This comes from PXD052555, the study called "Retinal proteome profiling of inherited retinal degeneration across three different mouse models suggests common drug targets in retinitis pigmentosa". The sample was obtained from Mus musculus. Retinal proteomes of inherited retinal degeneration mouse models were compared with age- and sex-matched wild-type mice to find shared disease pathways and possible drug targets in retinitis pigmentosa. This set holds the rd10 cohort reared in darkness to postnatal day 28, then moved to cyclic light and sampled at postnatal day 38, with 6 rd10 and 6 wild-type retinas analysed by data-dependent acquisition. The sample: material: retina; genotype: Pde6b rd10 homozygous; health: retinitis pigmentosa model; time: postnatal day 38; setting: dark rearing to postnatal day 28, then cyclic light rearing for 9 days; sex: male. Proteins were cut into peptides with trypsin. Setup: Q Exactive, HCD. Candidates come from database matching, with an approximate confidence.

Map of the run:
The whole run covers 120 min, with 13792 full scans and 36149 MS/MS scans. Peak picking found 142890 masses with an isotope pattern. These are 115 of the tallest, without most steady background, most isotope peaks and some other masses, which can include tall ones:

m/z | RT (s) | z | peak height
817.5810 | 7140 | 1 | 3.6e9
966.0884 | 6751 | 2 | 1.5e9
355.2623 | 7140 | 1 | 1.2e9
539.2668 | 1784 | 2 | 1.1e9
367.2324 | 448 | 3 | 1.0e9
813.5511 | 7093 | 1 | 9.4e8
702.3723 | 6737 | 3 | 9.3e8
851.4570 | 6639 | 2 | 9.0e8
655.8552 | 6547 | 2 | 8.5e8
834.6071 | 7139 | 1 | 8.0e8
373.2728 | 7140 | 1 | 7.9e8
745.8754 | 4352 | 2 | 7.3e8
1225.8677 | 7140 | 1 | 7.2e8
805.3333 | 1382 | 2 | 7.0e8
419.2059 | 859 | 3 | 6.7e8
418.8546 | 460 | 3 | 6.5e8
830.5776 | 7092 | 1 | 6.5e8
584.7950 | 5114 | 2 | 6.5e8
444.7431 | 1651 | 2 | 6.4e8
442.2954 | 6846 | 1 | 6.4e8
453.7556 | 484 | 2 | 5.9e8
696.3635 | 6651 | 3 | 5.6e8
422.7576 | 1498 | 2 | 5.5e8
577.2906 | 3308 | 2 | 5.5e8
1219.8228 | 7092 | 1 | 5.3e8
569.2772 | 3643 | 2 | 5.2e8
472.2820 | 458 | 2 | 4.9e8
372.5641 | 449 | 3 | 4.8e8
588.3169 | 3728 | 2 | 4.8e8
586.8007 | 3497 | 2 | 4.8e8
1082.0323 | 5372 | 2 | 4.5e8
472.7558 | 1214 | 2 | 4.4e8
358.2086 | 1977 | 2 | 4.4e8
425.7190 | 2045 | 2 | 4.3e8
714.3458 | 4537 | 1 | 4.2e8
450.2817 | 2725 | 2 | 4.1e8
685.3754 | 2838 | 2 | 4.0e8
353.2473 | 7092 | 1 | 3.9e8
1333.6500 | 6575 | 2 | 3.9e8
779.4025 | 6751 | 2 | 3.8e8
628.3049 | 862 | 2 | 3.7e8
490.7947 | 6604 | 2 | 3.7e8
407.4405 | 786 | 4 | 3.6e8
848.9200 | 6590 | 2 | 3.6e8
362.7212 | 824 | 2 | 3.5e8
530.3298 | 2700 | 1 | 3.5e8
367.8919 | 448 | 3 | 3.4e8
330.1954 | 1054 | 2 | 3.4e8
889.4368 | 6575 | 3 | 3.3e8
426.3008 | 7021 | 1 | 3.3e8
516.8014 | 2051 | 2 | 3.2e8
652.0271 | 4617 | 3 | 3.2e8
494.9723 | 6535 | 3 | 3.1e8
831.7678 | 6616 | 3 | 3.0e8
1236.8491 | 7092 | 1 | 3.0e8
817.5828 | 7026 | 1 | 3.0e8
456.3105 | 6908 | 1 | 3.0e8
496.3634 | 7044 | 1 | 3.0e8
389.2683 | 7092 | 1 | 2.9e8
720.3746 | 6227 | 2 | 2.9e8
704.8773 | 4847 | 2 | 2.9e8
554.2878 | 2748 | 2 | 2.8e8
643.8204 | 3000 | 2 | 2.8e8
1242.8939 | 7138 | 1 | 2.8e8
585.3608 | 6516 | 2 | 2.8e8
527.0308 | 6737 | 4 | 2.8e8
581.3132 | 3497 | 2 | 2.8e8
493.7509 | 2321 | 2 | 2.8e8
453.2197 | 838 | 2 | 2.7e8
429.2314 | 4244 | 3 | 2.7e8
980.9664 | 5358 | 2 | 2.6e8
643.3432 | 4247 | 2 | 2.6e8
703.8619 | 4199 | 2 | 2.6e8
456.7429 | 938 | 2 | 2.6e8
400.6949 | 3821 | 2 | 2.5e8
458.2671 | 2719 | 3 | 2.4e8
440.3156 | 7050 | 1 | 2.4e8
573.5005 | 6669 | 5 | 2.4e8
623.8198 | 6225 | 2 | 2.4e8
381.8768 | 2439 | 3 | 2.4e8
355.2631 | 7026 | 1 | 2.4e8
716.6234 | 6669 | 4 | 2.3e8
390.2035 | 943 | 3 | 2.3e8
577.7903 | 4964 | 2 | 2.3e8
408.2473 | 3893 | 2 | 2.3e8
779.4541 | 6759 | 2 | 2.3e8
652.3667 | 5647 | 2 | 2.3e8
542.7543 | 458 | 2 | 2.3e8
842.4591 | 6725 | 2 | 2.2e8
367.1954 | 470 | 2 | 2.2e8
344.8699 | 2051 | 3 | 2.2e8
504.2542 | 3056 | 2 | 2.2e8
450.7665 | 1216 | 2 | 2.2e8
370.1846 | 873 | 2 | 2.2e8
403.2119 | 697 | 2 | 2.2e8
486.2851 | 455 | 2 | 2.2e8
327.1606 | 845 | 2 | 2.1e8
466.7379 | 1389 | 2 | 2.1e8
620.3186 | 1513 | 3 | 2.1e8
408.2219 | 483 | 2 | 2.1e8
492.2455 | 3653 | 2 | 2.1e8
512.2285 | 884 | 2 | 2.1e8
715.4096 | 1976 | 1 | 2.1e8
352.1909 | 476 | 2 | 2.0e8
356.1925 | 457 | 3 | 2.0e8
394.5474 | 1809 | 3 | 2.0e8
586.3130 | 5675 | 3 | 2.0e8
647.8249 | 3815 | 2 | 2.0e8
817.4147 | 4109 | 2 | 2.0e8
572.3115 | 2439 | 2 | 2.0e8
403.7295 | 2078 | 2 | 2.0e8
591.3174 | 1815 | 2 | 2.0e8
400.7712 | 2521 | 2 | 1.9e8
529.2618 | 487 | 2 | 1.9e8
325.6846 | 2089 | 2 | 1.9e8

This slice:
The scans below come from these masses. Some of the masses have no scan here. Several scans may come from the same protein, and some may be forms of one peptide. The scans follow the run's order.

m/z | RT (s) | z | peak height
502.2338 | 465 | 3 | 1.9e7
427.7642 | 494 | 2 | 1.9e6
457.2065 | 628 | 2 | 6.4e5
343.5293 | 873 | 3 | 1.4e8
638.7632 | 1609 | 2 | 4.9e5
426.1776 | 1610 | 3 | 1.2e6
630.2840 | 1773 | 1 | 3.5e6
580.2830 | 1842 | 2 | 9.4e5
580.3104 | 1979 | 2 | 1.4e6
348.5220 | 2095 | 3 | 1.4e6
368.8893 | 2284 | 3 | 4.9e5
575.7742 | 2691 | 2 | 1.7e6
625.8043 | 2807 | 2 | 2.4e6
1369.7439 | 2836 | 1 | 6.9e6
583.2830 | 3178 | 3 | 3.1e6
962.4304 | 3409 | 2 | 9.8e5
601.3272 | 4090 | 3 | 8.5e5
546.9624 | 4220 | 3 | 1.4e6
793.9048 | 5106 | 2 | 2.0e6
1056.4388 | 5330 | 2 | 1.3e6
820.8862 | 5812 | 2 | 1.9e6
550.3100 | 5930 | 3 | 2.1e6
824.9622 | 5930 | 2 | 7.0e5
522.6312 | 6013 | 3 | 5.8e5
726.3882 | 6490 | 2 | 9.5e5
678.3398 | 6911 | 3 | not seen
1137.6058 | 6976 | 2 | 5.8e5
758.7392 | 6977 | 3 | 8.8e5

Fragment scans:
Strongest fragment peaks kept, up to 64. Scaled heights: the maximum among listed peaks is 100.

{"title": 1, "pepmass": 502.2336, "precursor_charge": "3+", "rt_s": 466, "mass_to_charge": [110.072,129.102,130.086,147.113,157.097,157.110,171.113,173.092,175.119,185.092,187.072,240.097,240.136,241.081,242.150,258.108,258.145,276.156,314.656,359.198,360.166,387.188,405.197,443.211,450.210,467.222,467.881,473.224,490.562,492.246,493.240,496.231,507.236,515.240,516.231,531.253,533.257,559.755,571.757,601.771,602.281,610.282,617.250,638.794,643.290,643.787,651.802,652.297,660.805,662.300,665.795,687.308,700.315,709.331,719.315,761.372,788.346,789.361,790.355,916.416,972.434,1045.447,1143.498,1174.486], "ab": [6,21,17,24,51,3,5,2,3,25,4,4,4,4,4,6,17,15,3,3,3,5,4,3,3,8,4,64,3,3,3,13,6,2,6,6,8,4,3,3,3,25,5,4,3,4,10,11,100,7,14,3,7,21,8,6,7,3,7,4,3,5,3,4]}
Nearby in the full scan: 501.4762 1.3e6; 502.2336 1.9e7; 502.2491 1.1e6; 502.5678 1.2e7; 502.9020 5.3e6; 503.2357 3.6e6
Best hit: SPTTRGDAGEQEEK, probability 0.99
Source protein: Uncharacterized protein KIAA0513 (Kiaa0513, Q8R0A7)
Peak identities: 147.113 [y1] | 276.156 [y2] | 405.197 [y3] | 533.257 [y4] | 662.300 [y5] | 719.315 [y6] | 360.166 [y6^2] | 790.355 [y7] | 559.755 [y10^2] | 610.282 [y11^2] | 660.805 [y12^2] | 709.331 [y13^2] | 473.224 [y13^3] | 185.092 [b2] | 387.188 [b4] | 972.434 [b10] | 129.102 [y1-H2O] | 130.086 [y1-NH3] | 515.240 [y4-H2O] | 516.231 [y4-NH3] | 601.771 [y11-NH3^2] | 651.802 [y12-H2O^2] | 652.297 [y12-NH3^2] | 157.097 [a2] | 258.145 [a3] | 496.231 [p-H2O^3] | 187.072 [internal-DA] | 240.097 [internal-EQ-H2O] | 258.108 [internal-EQ]

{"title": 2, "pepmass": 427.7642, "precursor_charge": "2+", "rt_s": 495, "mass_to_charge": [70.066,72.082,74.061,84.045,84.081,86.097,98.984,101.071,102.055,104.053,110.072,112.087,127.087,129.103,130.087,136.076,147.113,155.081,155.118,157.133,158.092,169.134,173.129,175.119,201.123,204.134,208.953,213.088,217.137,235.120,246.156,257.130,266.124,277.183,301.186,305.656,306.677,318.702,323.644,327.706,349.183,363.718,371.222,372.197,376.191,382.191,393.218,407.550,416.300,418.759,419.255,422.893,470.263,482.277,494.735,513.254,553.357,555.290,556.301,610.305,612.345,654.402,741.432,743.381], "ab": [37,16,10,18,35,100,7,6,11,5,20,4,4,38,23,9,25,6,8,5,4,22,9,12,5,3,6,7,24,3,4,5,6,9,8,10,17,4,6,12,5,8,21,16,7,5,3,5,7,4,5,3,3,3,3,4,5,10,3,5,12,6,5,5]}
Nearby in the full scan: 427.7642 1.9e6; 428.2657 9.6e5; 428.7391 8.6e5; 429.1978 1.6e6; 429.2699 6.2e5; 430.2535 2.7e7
Best hit: LSTHLRK, probability 0.99
Source protein: Apolipoprotein E (Apoe, P08226)
Peak identities: 147.113 [y1] | 416.300 [y3] | 553.357 [y4] | 277.183 [y4^2] | 654.402 [y5] | 327.706 [y5^2] | 741.432 [y6] | 371.222 [y6^2] | 201.123 [b2] | 129.103 [y1-H2O] | 130.087 [y1-NH3] | 318.702 [y5-H2O^2] | 173.129 [a2] | 418.759 [p-H2O^2] | 419.255 [p-NH3^2] | 74.061 [T immonium] | 84.081 [K-NH3 immonium] | 86.097 [L/I immonium] | 110.072 [H immonium] | 112.087 [R-NH3 immonium]

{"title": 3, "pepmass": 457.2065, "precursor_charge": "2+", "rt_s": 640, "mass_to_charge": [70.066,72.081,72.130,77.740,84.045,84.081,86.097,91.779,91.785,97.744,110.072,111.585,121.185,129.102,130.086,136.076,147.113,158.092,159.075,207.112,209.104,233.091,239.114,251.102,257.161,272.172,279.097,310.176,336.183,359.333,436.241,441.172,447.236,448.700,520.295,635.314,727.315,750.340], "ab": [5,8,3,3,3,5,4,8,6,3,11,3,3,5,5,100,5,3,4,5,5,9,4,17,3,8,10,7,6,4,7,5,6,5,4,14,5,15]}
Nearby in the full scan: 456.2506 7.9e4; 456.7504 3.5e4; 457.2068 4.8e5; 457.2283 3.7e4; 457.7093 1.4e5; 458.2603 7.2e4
Best hit: YDSTHYK, probability 0.99
Source protein: Aldo-keto reductase family 1 member A1 (Akr1a1, Q9JII6)
Peak identities: 147.113 [y1] | 310.176 [y2] | 447.236 [y3] | 635.314 [y5] | 750.340 [y6] | 279.097 [b2] | 129.102 [y1-H2O] | 130.086 [y1-NH3] | 251.102 [a2] | 239.114 [internal-TH] | 441.172 [internal-DSTH] | 84.081 [K-NH3 immonium] | 110.072 [H immonium] | 136.076 [Y immonium]

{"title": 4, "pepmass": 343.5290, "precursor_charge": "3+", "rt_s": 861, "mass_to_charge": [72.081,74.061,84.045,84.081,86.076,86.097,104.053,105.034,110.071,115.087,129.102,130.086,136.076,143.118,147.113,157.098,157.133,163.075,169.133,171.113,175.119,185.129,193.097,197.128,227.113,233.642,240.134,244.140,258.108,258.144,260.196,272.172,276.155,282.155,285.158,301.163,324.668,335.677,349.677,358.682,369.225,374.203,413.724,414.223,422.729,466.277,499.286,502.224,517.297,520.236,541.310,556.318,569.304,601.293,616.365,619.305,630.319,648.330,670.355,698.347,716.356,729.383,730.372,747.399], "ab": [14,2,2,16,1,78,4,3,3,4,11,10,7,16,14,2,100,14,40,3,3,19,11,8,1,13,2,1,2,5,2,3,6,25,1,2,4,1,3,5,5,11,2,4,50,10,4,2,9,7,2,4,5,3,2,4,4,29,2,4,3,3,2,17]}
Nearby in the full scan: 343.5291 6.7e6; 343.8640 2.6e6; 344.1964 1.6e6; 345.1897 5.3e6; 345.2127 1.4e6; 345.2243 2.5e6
Best hit: unknown

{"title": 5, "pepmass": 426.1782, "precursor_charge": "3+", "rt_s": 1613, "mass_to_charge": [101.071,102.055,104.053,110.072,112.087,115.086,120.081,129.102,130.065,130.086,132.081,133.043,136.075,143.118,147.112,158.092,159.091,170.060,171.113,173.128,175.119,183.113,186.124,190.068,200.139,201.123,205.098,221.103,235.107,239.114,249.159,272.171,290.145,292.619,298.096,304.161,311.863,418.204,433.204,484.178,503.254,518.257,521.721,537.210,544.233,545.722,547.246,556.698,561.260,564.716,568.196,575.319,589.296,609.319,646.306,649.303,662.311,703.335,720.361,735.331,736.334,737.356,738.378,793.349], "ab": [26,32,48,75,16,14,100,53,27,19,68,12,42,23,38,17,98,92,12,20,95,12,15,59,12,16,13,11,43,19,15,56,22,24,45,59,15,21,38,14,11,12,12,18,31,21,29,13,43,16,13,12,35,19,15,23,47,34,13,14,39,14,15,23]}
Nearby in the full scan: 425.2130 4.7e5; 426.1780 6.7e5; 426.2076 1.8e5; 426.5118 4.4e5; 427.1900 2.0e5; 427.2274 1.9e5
Best hit: WC[Carbamidomethyl]HMTQEER, probability 0.99
Source protein: Uncharacterized protein KIAA0513 (Kiaa0513, Q8R0A7)
Peak identities: 175.119 [y1] | 304.161 [y2] | 433.204 [y3] | 561.260 [y4] | 662.311 [y5] | 793.349 [y6] | 545.722 [y8^2] | 484.178 [b3] | 158.092 [y1-NH3] | 544.233 [y4-NH3] | 537.210 [y8-NH3^2] | 101.071 [Q immonium] | 102.055 [E immonium] | 104.053 [M immonium] | 110.072 [H immonium] | 112.087 [R-NH3 immonium] | 133.043 [C(cam) immonium] | 159.091 [W immonium]

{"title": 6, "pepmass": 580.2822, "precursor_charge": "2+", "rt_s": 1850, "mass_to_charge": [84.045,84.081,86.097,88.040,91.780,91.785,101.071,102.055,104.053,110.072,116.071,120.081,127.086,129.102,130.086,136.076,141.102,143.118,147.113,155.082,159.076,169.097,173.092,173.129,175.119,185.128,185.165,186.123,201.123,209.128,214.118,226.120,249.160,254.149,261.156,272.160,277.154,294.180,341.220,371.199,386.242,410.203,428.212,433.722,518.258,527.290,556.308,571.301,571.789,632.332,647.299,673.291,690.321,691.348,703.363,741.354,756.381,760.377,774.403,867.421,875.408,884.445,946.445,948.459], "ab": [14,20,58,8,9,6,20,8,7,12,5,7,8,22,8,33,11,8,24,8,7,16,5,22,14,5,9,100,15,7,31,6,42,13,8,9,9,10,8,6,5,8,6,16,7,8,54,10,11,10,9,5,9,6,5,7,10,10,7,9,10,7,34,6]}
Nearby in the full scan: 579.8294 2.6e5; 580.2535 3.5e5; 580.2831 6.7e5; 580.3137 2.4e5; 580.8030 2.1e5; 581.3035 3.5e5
Best hit: NVADLEEQNK, probability 0.99
Source protein: Microtubule cross-linking factor 3 (Mtcl3, Q6NZL0)
Peak identities: 147.113 [y1] | 261.156 [y2] | 518.258 [y4] | 647.299 [y5] | 760.377 [y6] | 875.408 [y7] | 946.445 [y8] | 214.118 [b2] | 129.102 [y1-H2O] | 130.086 [y1-NH3] | 186.123 [a2] | 84.045 [E-H2O immonium] | 84.081 [K-NH3 immonium] | 86.097 [L/I immonium] | 88.040 [D immonium] | 101.071 [Q immonium] | 102.055 [E immonium]

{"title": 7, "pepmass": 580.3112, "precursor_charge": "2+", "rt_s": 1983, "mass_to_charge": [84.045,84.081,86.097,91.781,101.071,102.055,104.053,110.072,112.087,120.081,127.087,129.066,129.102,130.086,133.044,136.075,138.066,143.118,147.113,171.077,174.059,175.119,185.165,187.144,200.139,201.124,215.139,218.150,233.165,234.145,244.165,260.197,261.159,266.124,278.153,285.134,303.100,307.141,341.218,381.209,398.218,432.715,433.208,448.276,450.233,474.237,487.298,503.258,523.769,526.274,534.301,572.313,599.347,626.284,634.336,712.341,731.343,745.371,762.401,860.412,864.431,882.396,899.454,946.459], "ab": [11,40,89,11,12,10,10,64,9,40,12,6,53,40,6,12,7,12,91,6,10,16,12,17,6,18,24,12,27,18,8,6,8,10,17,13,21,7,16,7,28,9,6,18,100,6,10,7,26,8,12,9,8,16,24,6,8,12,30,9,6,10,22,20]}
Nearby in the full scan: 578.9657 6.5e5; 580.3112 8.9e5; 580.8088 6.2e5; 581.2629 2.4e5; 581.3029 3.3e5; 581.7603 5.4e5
Best hit: IFHQADTSLK, probability 0.99
Source protein: Long-chain-fatty-acid--CoA ligase 6 (Acsl6, Q91WC3)
Peak identities: 147.113 [y1] | 260.197 [y2] | 448.276 [y4] | 634.336 [y6] | 762.401 [y7] | 899.454 [y8] | 450.233 [y8^2] | 523.769 [y9^2] | 261.159 [b2] | 398.218 [b3] | 526.274 [b4] | 712.341 [b6] | 129.102 [y1-H2O] | 130.086 [y1-NH3] | 745.371 [y7-NH3] | 233.165 [a2] | 201.124 [internal-SL] | 266.124 [internal-HQ] | 285.134 [internal-FH] | 84.045 [Q-NH3 immonium] | 84.081 [K-NH3 immonium] | 86.097 [L/I immonium] | 101.071 [Q immonium] | 110.072 [H immonium] | 120.081 [F immonium]

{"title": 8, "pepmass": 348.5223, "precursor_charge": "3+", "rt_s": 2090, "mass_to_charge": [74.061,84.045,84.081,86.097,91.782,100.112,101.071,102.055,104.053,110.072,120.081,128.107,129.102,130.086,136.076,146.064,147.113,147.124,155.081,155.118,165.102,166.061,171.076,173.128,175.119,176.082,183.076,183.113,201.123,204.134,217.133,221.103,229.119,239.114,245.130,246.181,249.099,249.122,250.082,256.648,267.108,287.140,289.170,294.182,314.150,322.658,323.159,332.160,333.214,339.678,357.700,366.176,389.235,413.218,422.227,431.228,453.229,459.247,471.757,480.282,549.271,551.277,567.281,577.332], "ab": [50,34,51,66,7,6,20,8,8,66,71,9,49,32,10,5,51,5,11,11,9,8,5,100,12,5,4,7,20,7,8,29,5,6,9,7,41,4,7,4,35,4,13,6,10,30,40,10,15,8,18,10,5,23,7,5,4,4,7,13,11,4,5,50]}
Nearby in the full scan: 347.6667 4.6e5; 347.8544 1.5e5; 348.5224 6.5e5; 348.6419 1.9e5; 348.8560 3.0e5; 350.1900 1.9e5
Best hit: TVEHPFSVK, probability 0.99
Source protein: Alpha-2-macroglobulin-P (A2m, Q6GQT1)
Peak identities: 147.113 [y1] | 74.061 [y1^2] | 246.181 [y2] | 333.214 [y3] | 480.282 [y4] | 577.332 [y5] | 289.170 [y5^2] | 357.700 [y6^2] | 471.757 [y8^2] | 201.123 [b2] | 129.102 [y1-H2O] | 130.086 [y1-NH3] | 413.218 [y7-H2O^2] | 183.113 [b2-H2O] | 173.128 [a2] | 217.133 [internal-PF-CO] | 229.119 [internal-VE] | 239.114 [internal-EH-CO] | 245.130 [internal-PF] | 249.099 [internal-EH-H2O] | 267.108 [internal-EH] | 314.150 [internal-PFS-H2O] | 332.160 [internal-PFS] | 366.176 [internal-VEH] | 431.228 [internal-PFSV] | 84.045 [E-H2O immonium] | 84.081 [K-NH3 immonium] | 102.055 [E immonium] | 110.072 [H immonium] | 120.081 [F immonium]

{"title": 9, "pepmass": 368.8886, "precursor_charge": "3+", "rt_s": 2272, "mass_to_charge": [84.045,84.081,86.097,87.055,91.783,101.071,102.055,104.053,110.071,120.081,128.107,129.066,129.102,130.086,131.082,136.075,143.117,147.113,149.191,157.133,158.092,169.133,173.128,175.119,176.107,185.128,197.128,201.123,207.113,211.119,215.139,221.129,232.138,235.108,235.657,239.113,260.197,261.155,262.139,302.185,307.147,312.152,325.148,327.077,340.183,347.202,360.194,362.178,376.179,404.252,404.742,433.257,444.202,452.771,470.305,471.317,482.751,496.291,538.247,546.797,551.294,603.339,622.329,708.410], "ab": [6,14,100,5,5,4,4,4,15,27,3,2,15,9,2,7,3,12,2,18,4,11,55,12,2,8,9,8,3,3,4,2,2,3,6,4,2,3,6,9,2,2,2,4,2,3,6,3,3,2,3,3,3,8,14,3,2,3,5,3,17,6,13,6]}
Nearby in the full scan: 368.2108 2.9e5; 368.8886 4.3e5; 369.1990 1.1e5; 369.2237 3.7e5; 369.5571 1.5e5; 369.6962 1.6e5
Best hit: SLPVTHPVVR, probability 0.55
Source protein: Alpha-2-macroglobulin-P (A2m, Q6GQT1), if the peptide is right
Peak identities: 175.119 [y1] | 470.305 [y4] | 235.657 [y4^2] | 708.410 [y6] | 404.252 [y7^2] | 452.771 [y8^2] | 302.185 [y8^3] | 201.123 [b2] | 158.092 [y1-NH3] | 173.128 [a2] | 169.133 [internal-PV-CO] | 197.128 [internal-PV] | 211.119 [internal-TH-CO] | 239.113 [internal-TH] | 433.257 [internal-HPVV] | 86.097 [L/I immonium] | 110.071 [H immonium]

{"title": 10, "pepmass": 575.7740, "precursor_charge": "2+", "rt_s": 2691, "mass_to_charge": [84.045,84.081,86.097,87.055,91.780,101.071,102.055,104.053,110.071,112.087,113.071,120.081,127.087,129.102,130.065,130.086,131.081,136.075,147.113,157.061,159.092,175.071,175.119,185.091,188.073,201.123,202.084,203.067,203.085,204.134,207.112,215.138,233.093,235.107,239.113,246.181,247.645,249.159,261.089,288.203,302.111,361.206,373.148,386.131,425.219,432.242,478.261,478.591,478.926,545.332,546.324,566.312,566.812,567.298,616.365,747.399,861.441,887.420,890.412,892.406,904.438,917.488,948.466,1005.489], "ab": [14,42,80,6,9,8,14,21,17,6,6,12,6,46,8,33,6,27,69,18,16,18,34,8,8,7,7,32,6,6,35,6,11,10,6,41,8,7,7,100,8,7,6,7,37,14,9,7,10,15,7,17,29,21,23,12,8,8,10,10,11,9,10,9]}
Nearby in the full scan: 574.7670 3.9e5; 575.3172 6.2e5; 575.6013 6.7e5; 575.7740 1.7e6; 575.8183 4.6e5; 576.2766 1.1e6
Best hit: SDSNMAIADVK, probability 0.99
Source protein: Alpha-2-macroglobulin-P (A2m, Q6GQT1)
Peak identities: 147.113 [y1] | 246.181 [y2] | 361.206 [y3] | 432.242 [y4] | 545.332 [y5] | 616.365 [y6] | 747.399 [y7] | 861.441 [y8] | 948.466 [y9] | 203.067 [b2] | 129.102 [y1-H2O] | 130.086 [y1-NH3] | 386.131 [b4-H2O] | 175.071 [a2] | 84.081 [K-NH3 immonium] | 86.097 [L/I immonium] | 87.055 [N immonium] | 104.053 [M immonium]

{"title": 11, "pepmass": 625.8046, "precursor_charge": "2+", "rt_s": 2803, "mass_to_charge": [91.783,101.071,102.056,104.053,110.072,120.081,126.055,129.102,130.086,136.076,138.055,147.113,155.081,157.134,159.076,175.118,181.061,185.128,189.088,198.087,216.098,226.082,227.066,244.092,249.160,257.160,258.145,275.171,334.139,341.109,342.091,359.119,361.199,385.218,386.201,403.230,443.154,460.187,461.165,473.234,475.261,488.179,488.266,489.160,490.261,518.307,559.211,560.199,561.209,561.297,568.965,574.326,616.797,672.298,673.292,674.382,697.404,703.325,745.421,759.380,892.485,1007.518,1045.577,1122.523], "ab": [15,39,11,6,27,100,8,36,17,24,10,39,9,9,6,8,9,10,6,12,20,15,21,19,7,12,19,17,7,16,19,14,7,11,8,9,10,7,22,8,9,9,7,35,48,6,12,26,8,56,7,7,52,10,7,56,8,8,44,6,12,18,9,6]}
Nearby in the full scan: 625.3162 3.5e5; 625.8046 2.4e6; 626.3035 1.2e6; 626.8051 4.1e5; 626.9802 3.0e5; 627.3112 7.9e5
Best hit: QDDFALASQQK, probability 0.99
Source protein: 3-ketoacyl-CoA thiolase A, peroxisomal (Acaa1a, Q921H8)
Peak identities: 147.113 [y1] | 275.171 [y2] | 403.230 [y3] | 490.261 [y4] | 561.297 [y5] | 674.382 [y6] | 745.421 [y7] | 892.485 [y8] | 1007.518 [y9] | 244.092 [b2] | 359.119 [b3] | 129.102 [y1-H2O] | 130.086 [y1-NH3] | 257.160 [y2-H2O] | 258.145 [y2-NH3] | 385.218 [y3-H2O] | 386.201 [y3-NH3] | 473.234 [y4-NH3] | 226.082 [b2-H2O] | 227.066 [b2-NH3] | 341.109 [b3-H2O] | 342.091 [b3-NH3] | 488.179 [b4-H2O] | 489.160 [b4-NH3] | 559.211 [b5-H2O] | 560.199 [b5-NH3] | 672.298 [b6-H2O] | 101.071 [a1] | 216.098 [a2] | 616.797 [p-H2O^2] | 157.134 [internal-AL-CO] | 159.076 [internal-AS] | 185.128 [internal-AL] | 334.139 [internal-DFA] | 120.081 [F immonium]

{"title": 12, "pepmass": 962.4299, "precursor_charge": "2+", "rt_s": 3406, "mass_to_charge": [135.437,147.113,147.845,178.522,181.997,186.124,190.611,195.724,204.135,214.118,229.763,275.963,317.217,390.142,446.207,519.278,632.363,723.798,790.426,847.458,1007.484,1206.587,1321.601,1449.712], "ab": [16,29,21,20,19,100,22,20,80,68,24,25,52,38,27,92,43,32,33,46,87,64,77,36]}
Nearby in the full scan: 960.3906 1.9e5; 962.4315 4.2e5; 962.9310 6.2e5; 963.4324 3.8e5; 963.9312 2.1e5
Best hit: NVTC[Carbamidomethyl]QDAQC[Carbamidomethyl]GGTLSDLGK, probability 0.99
Source protein: Vacuolar ATPase assembly protein VMA12 (Vma12, Q5SYH2)
Peak identities: 147.113 [y1] | 204.135 [y2] | 317.217 [y3] | 519.278 [y5] | 632.363 [y6] | 790.426 [y8] | 847.458 [y9] | 1007.484 [y10] | 1206.587 [y12] | 1321.601 [y13] | 214.118 [b2] | 186.124 [a2] | 390.142 [internal-TC[Carbamidomethyl]Q]

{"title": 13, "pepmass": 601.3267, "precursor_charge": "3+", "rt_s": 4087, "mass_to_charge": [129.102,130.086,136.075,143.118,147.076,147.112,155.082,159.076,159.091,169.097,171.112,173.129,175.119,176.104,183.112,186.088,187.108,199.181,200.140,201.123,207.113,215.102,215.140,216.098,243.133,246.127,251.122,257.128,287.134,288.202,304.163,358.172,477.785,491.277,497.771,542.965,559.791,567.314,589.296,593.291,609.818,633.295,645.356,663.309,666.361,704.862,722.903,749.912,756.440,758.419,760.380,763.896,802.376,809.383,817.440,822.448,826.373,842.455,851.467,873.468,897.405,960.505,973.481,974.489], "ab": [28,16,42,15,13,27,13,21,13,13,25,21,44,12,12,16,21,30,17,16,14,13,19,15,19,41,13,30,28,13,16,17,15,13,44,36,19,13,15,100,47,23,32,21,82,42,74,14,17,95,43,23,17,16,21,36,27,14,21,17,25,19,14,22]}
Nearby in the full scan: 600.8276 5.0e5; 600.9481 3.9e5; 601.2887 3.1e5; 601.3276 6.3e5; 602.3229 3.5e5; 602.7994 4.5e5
Best hit: TGQALLTHLYQSSARR, probability 0.90
Source protein: ELAV-like protein 3 (Elavl3, Q60900)
Peak identities: 175.119 [y1] | 609.818 [y10^2] | 666.361 [y11^2] | 722.903 [y12^2] | 758.419 [y13^2] | 159.076 [b2] | 287.134 [b3] | 358.172 [b4] | 822.448 [b8] | 749.912 [y13-NH3^2] | 842.455 [y15-NH3^2] | 567.314 [b6-NH3] | 136.075 [Y immonium]

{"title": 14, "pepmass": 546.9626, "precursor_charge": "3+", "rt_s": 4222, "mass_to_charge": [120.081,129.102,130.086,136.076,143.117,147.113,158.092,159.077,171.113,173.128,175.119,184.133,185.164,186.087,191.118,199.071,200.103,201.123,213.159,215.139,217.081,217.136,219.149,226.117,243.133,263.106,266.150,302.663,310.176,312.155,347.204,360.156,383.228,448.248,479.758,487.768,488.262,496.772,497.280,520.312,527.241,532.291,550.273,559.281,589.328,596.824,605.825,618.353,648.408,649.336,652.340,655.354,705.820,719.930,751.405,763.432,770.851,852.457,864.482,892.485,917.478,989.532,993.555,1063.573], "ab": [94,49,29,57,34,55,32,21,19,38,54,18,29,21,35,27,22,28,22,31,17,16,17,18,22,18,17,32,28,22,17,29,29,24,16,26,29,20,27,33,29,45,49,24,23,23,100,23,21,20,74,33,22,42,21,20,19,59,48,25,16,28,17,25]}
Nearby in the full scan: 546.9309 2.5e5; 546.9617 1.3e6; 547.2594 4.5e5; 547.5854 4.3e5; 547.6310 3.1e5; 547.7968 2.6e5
Best hit: ESLVFAQTDKPIYK, probability 0.99
Source protein: Alpha-2-macroglobulin-P (A2m, Q6GQT1)
Peak identities: 147.113 [y1] | 310.176 [y2] | 520.312 [y4] | 648.408 [y5] | 763.432 [y6] | 864.482 [y7] | 496.772 [y8^2] | 1063.573 [y9] | 532.291 [y9^2] | 605.825 [y10^2] | 655.354 [y11^2] | 217.081 [b2] | 129.102 [y1-H2O] | 130.086 [y1-NH3] | 487.768 [y8-H2O^2] | 488.262 [y8-NH3^2] | 596.824 [y10-H2O^2] | 199.071 [b2-H2O] | 312.155 [b3-H2O] | 120.081 [F immonium] | 136.076 [Y immonium]

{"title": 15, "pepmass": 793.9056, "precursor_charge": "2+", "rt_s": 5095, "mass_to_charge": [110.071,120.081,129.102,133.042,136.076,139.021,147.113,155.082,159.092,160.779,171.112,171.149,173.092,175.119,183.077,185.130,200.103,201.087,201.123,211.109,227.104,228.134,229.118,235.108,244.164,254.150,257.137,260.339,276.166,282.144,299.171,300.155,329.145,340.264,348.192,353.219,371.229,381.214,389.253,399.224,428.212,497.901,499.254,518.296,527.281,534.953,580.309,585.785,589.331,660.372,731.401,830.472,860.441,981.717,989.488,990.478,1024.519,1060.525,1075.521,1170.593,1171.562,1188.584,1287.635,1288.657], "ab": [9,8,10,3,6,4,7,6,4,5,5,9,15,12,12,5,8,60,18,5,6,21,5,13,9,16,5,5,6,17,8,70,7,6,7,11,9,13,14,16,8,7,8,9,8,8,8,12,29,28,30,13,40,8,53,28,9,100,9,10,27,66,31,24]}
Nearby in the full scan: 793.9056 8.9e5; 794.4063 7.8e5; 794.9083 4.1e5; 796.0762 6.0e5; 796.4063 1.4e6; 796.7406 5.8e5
Best hit: EAVVQAEEAAAEITR, probability 0.99
Source protein: Nucleolar protein 56 (Nop56, Q9D6Z1)
Peak identities: 175.119 [y1] | 276.166 [y2] | 389.253 [y3] | 518.296 [y4] | 589.331 [y5] | 660.372 [y6] | 731.401 [y7] | 860.441 [y8] | 989.488 [y9] | 1060.525 [y10] | 1188.584 [y11] | 201.087 [b2] | 300.155 [b3] | 399.224 [b4] | 527.281 [b5] | 1171.562 [y11-NH3] | 585.785 [y11-H2O^2] | 183.077 [b2-H2O] | 282.144 [b3-H2O] | 381.214 [b4-H2O] | 580.309 [b6-H2O] | 173.092 [a2] | 371.229 [a4] | 171.112 [internal-AV] | 200.103 [internal-QA] | 228.134 [internal-VQ] | 299.171 [internal-VQA] | 329.145 [internal-QAE] | 428.212 [internal-VQAE]

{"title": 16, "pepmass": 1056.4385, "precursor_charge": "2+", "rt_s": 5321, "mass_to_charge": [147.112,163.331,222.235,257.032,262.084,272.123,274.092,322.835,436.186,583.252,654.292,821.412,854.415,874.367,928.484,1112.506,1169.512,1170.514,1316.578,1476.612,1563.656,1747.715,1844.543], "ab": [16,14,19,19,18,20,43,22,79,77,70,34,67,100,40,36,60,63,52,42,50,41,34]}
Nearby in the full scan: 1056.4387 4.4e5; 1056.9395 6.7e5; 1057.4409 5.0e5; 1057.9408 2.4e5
Best hit: YSNPSSC[Carbamidomethyl]FGEESLAFC[Carbamidomethyl]EK, probability 0.99
Source protein: Alpha-2-macroglobulin-P (A2m, Q6GQT1)
Peak identities: 147.112 [y1] | 436.186 [y3] | 583.252 [y4] | 654.292 [y5] | 854.415 [y7] | 1112.506 [y9] | 1169.512 [y10] | 1316.578 [y11] | 1476.612 [y12] | 1563.656 [y13] | 1747.715 [y15] | 874.367 [y15^2] | 272.123 [internal-PSS] | 1170.514 [y10+i]

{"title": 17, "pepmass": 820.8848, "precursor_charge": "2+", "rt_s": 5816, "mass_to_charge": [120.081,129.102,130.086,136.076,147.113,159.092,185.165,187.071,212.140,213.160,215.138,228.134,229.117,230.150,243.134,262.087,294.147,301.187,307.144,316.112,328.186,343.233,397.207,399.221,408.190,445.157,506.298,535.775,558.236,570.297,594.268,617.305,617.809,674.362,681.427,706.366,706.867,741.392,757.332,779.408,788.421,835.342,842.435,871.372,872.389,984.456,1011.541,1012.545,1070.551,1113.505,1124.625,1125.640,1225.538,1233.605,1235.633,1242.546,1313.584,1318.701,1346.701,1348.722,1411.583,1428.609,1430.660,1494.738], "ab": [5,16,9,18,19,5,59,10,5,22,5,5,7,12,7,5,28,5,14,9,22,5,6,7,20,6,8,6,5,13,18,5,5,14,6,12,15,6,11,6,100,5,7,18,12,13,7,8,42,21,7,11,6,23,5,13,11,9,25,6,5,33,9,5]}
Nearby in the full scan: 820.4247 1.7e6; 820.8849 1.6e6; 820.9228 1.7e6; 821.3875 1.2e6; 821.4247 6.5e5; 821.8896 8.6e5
Best hit: LVDAEELNYWTC[Carbamidomethyl]K, probability 0.99
Source protein: Long-chain-fatty-acid--CoA ligase 6 (Acsl6, Q91WC3)
Peak identities: 147.113 [y1] | 307.144 [y2] | 408.190 [y3] | 594.268 [y4] | 757.332 [y5] | 871.372 [y6] | 984.456 [y7] | 1113.505 [y8] | 1242.546 [y9] | 1313.584 [y10] | 1428.609 [y11] | 213.160 [b2] | 328.186 [b3] | 399.221 [b4] | 129.102 [y1-H2O] | 130.086 [y1-NH3] | 1411.583 [y11-NH3] | 185.165 [a2] | 316.112 [internal-DAE] | 445.157 [internal-DAEE] | 136.076 [Y immonium] | 159.092 [W immonium]
Another precursor seems to contribute: ELATVLSDQPGLLGPK [z=2] - 243.134 [b2] | 301.187 [y3] | 681.427 [y7] | 1011.541 [y10] | 1124.625 [y11]

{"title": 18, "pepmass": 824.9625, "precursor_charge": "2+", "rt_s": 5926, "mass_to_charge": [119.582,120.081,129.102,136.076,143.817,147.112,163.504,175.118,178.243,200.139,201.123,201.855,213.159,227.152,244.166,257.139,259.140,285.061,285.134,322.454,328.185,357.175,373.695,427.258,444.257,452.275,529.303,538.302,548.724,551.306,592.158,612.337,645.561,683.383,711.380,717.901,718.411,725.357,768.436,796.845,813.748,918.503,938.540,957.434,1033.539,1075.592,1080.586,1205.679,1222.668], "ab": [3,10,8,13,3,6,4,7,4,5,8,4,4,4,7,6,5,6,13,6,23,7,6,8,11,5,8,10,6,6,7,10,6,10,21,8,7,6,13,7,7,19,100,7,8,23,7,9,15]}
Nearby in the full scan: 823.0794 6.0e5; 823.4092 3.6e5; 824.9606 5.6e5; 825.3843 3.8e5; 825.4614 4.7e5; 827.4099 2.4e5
Best hit: VDLVFHPNIGLPATR, probability 0.99
Source protein: Alpha-2-macroglobulin-P (A2m, Q6GQT1)
Peak identities: 175.118 [y1] | 444.257 [y4] | 938.540 [y9] | 1075.592 [y10] | 538.302 [y10^2] | 1222.668 [y11] | 717.901 [y13^2] | 328.185 [b3] | 427.258 [b4] | 711.380 [b6] | 1205.679 [b11] | 259.140 [y2-NH3] | 529.303 [y10-H2O^2] | 683.383 [a6] | 213.159 [internal-LV] | 257.139 [internal-FH-CO] | 285.134 [internal-FH] | 120.081 [F immonium]

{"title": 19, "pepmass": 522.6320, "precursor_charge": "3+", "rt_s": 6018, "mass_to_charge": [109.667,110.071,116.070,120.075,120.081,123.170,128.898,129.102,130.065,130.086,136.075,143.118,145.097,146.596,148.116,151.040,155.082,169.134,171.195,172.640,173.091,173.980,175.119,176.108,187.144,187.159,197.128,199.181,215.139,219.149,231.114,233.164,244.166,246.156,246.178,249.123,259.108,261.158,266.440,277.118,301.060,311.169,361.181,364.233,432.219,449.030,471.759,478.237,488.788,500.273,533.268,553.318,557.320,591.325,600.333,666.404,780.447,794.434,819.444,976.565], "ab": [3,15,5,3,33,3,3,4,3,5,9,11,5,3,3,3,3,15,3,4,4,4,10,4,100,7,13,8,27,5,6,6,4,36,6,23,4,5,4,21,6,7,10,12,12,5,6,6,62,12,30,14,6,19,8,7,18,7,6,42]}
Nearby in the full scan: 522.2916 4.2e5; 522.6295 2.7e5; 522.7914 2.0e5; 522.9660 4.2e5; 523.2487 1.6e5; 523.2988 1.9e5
Best hit: TLEFVPVNLHLQR, probability 0.99
Source protein: Type II inositol 3,4-bisphosphate 4-phosphatase (Inpp4b, Q6P1Y8)
Peak identities: 175.119 [y1] | 553.318 [y4] | 666.404 [y5] | 780.447 [y6] | 976.565 [y8] | 488.788 [y8^2] | 215.139 [b2] | 197.128 [b2-H2O] | 187.144 [a2] | 249.123 [internal-EF-CO] | 259.108 [internal-EF-H2O] | 277.118 [internal-EF] | 311.169 [internal-PVN] | 364.233 [internal-LHL] | 110.071 [H immonium] | 120.081 [F immonium]

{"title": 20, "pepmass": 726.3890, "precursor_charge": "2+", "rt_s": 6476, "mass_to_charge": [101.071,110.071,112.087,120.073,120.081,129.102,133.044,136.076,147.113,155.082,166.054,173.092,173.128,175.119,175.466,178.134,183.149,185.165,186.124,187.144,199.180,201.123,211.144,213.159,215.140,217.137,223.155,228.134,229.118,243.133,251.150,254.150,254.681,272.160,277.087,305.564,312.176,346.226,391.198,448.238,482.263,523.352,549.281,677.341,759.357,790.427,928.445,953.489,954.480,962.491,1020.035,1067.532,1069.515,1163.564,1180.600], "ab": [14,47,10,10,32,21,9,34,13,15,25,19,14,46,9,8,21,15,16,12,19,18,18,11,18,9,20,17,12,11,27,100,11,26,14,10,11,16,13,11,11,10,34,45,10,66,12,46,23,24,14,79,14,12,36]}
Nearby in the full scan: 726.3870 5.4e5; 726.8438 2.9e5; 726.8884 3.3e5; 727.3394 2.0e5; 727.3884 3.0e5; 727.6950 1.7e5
Best hit: ATVLNYLQTC[Carbamidomethyl]IR, probability 0.99
Source protein: Alpha-2-macroglobulin-P (A2m, Q6GQT1)
Peak identities: 175.119 [y1] | 448.238 [y3] | 549.281 [y4] | 677.341 [y5] | 790.427 [y6] | 953.489 [y7] | 1067.532 [y8] | 173.092 [b2] | 272.160 [b3] | 155.082 [b2-H2O] | 254.150 [b3-H2O] | 482.263 [b5-NH3] | 173.128 [internal-TV-CO] | 185.165 [internal-VL-CO] | 201.123 [internal-TV] | 213.159 [internal-VL] | 228.134 [internal-LN] | 391.198 [internal-LNY] | 101.071 [Q immonium] | 112.087 [R-NH3 immonium] | 133.044 [C(cam) immonium] | 136.076 [Y immonium]

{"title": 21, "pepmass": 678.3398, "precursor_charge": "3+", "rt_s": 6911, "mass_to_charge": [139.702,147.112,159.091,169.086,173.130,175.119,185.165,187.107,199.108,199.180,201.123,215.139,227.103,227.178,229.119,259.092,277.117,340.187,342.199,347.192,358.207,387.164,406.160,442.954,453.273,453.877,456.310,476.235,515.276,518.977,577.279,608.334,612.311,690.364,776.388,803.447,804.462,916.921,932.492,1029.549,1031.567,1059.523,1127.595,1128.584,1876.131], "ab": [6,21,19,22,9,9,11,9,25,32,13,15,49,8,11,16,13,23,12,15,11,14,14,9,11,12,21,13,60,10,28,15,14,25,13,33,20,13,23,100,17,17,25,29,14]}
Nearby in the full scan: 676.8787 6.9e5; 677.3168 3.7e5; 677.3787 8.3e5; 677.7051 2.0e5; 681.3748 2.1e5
Best hit: WEALFEEVPELLTEAEK, probability 0.99
Source protein: Bifunctional purine biosynthesis protein ATIC (Atic, Q9CWJ9)
Peak identities: 147.112 [y1] | 347.192 [y3] | 476.235 [y4] | 577.279 [y5] | 690.364 [y6] | 803.447 [y7] | 932.492 [y8] | 1029.549 [y9] | 515.276 [y9^2] | 387.164 [b3] | 340.187 [internal-PEL] | 406.160 [internal-FEE] | 453.273 [internal-PELL] | 159.091 [W immonium]

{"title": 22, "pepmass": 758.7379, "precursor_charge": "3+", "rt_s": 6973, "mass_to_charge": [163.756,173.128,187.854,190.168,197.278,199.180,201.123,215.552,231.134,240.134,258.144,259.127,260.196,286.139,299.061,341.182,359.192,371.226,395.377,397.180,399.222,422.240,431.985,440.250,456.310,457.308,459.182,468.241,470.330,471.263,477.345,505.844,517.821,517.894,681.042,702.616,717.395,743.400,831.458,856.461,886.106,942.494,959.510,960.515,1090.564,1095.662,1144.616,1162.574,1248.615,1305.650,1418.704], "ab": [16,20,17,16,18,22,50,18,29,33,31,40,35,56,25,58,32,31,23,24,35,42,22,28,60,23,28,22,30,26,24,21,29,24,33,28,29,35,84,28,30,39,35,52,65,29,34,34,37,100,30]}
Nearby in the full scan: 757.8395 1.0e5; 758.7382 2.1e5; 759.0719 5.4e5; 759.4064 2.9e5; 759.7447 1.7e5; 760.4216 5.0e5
Best hit: ASVTVLGDILGSAMQNTQDLLK, probability 0.90
Source protein: Alpha-2-macroglobulin-P (A2m, Q6GQT1)
Peak identities: 260.196 [y2] | 831.458 [y7] | 959.510 [y8] | 1090.564 [y9] | 1248.615 [y11] | 1305.650 [y12] | 1418.704 [y13] | 258.144 [b3] | 359.192 [b4] | 743.400 [b8] | 856.461 [b9] | 942.494 [y8-NH3] | 471.263 [y8-H2O^2] | 240.134 [b3-H2O] | 341.182 [b4-H2O] | 440.250 [b5-H2O] | 173.128 [internal-VT-CO] | 201.123 [internal-VT] | 286.139 [internal-LGD] | 371.226 [internal-TVLG] | 399.222 [internal-LGDI] | 459.182 [internal-NTQD]

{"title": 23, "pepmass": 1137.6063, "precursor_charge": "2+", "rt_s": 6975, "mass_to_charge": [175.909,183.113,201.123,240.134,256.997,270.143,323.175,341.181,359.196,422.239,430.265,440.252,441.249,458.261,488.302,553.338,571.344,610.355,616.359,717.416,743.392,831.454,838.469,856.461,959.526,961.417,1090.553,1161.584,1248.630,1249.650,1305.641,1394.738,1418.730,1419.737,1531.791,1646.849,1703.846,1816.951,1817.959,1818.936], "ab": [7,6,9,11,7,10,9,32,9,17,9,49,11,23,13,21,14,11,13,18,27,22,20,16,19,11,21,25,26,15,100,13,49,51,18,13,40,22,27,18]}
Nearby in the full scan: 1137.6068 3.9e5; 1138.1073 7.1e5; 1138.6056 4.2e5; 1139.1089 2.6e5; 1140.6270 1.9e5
Same neutral mass as scan 22, in a different charge state and at about the same time. The peaks in common include that scan's b8, b9, y7, y8, y9, y11, y12 and y13.
Best hit: ASVTVLGDILGSAMQNTQDLLK, probability 0.99
Source protein: Alpha-2-macroglobulin-P (A2m, Q6GQT1)
Peak identities: 488.302 [y4] | 616.359 [y5] | 717.416 [y6] | 831.454 [y7] | 959.526 [y8] | 1090.553 [y9] | 1161.584 [y10] | 1248.630 [y11] | 1305.641 [y12] | 1418.730 [y13] | 1531.791 [y14] | 1646.849 [y15] | 1703.846 [y16] | 1816.951 [y17] | 359.196 [b4] | 458.261 [b5] | 571.344 [b6] | 743.392 [b8] | 856.461 [b9] | 240.134 [b3-H2O] | 341.181 [b4-H2O] | 440.252 [b5-H2O] | 553.338 [b6-H2O] | 610.355 [b7-H2O] | 838.469 [b9-H2O] | 430.265 [a5] | 183.113 [internal-VT-H2O] | 201.123 [internal-VT] | 1419.737 [y13+i] | 1817.959 [y17+i]

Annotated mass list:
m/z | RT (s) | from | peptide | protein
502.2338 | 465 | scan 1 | SPTTRGDAGEQEEK | Kiaa0513
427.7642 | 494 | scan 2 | LSTHLRK | Apoe
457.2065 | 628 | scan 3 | YDSTHYK | Akr1a1
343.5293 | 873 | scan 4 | no label | -
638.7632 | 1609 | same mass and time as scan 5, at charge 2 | WC[Carbamidomethyl]HMTQEER | Kiaa0513
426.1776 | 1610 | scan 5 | WC[Carbamidomethyl]HMTQEER | Kiaa0513
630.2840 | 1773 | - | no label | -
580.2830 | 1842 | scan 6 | NVADLEEQNK | Mtcl3
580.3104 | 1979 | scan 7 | IFHQADTSLK | Acsl6
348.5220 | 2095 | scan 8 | TVEHPFSVK | A2m
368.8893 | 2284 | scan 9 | SLPVTHPVVR (uncertain) | A2m, if the peptide is right
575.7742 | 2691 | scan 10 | SDSNMAIADVK | A2m
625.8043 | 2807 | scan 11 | QDDFALASQQK | Acaa1a
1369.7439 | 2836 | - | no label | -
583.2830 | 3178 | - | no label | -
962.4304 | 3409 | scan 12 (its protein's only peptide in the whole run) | NVTC[Carbamidomethyl]QDAQC[Carbamidomethyl]GGTLSDLGK | Vma12 (rests on one peptide)
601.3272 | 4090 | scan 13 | TGQALLTHLYQSSARR | Elavl3
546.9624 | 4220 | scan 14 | ESLVFAQTDKPIYK | A2m
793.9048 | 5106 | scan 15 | EAVVQAEEAAAEITR | Nop56
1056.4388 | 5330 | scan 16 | YSNPSSC[Carbamidomethyl]FGEESLAFC[Carbamidomethyl]EK | A2m
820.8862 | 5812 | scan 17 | LVDAEELNYWTC[Carbamidomethyl]K | Acsl6
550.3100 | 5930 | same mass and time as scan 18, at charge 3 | VDLVFHPNIGLPATR | A2m
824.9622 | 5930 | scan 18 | VDLVFHPNIGLPATR | A2m
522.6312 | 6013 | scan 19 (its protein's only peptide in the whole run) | TLEFVPVNLHLQR | Inpp4b (rests on one peptide)
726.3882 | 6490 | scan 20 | ATVLNYLQTC[Carbamidomethyl]IR | A2m
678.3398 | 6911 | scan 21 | WEALFEEVPELLTEAEK | Atic
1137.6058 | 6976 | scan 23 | ASVTVLGDILGSAMQNTQDLLK | A2m
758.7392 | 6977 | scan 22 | ASVTVLGDILGSAMQNTQDLLK | A2m

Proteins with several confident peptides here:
- Scans 1 and 5: 2 peptides of Uncharacterized protein KIAA0513 (Kiaa0513, Q8R0A7). These scans cover residues 319-332 and 336-344 of its 407 residues.
- Scans 7 and 17: 2 peptides of Long-chain-fatty-acid--CoA ligase 6 (Acsl6, Q91WC3). These scans cover residues 377-386 and 491-503 of its 697 residues.
- Scans 8, 10, 14, 16, 18, 20, 22 and 23: 7 peptides of Alpha-2-macroglobulin-P (A2m, Q6GQT1). These scans cover residues 132-145, 220-228, 278-295, 574-588, 812-823, 946-967 and 1374-1384 of its 1474 residues. Scan 9 may belong here too.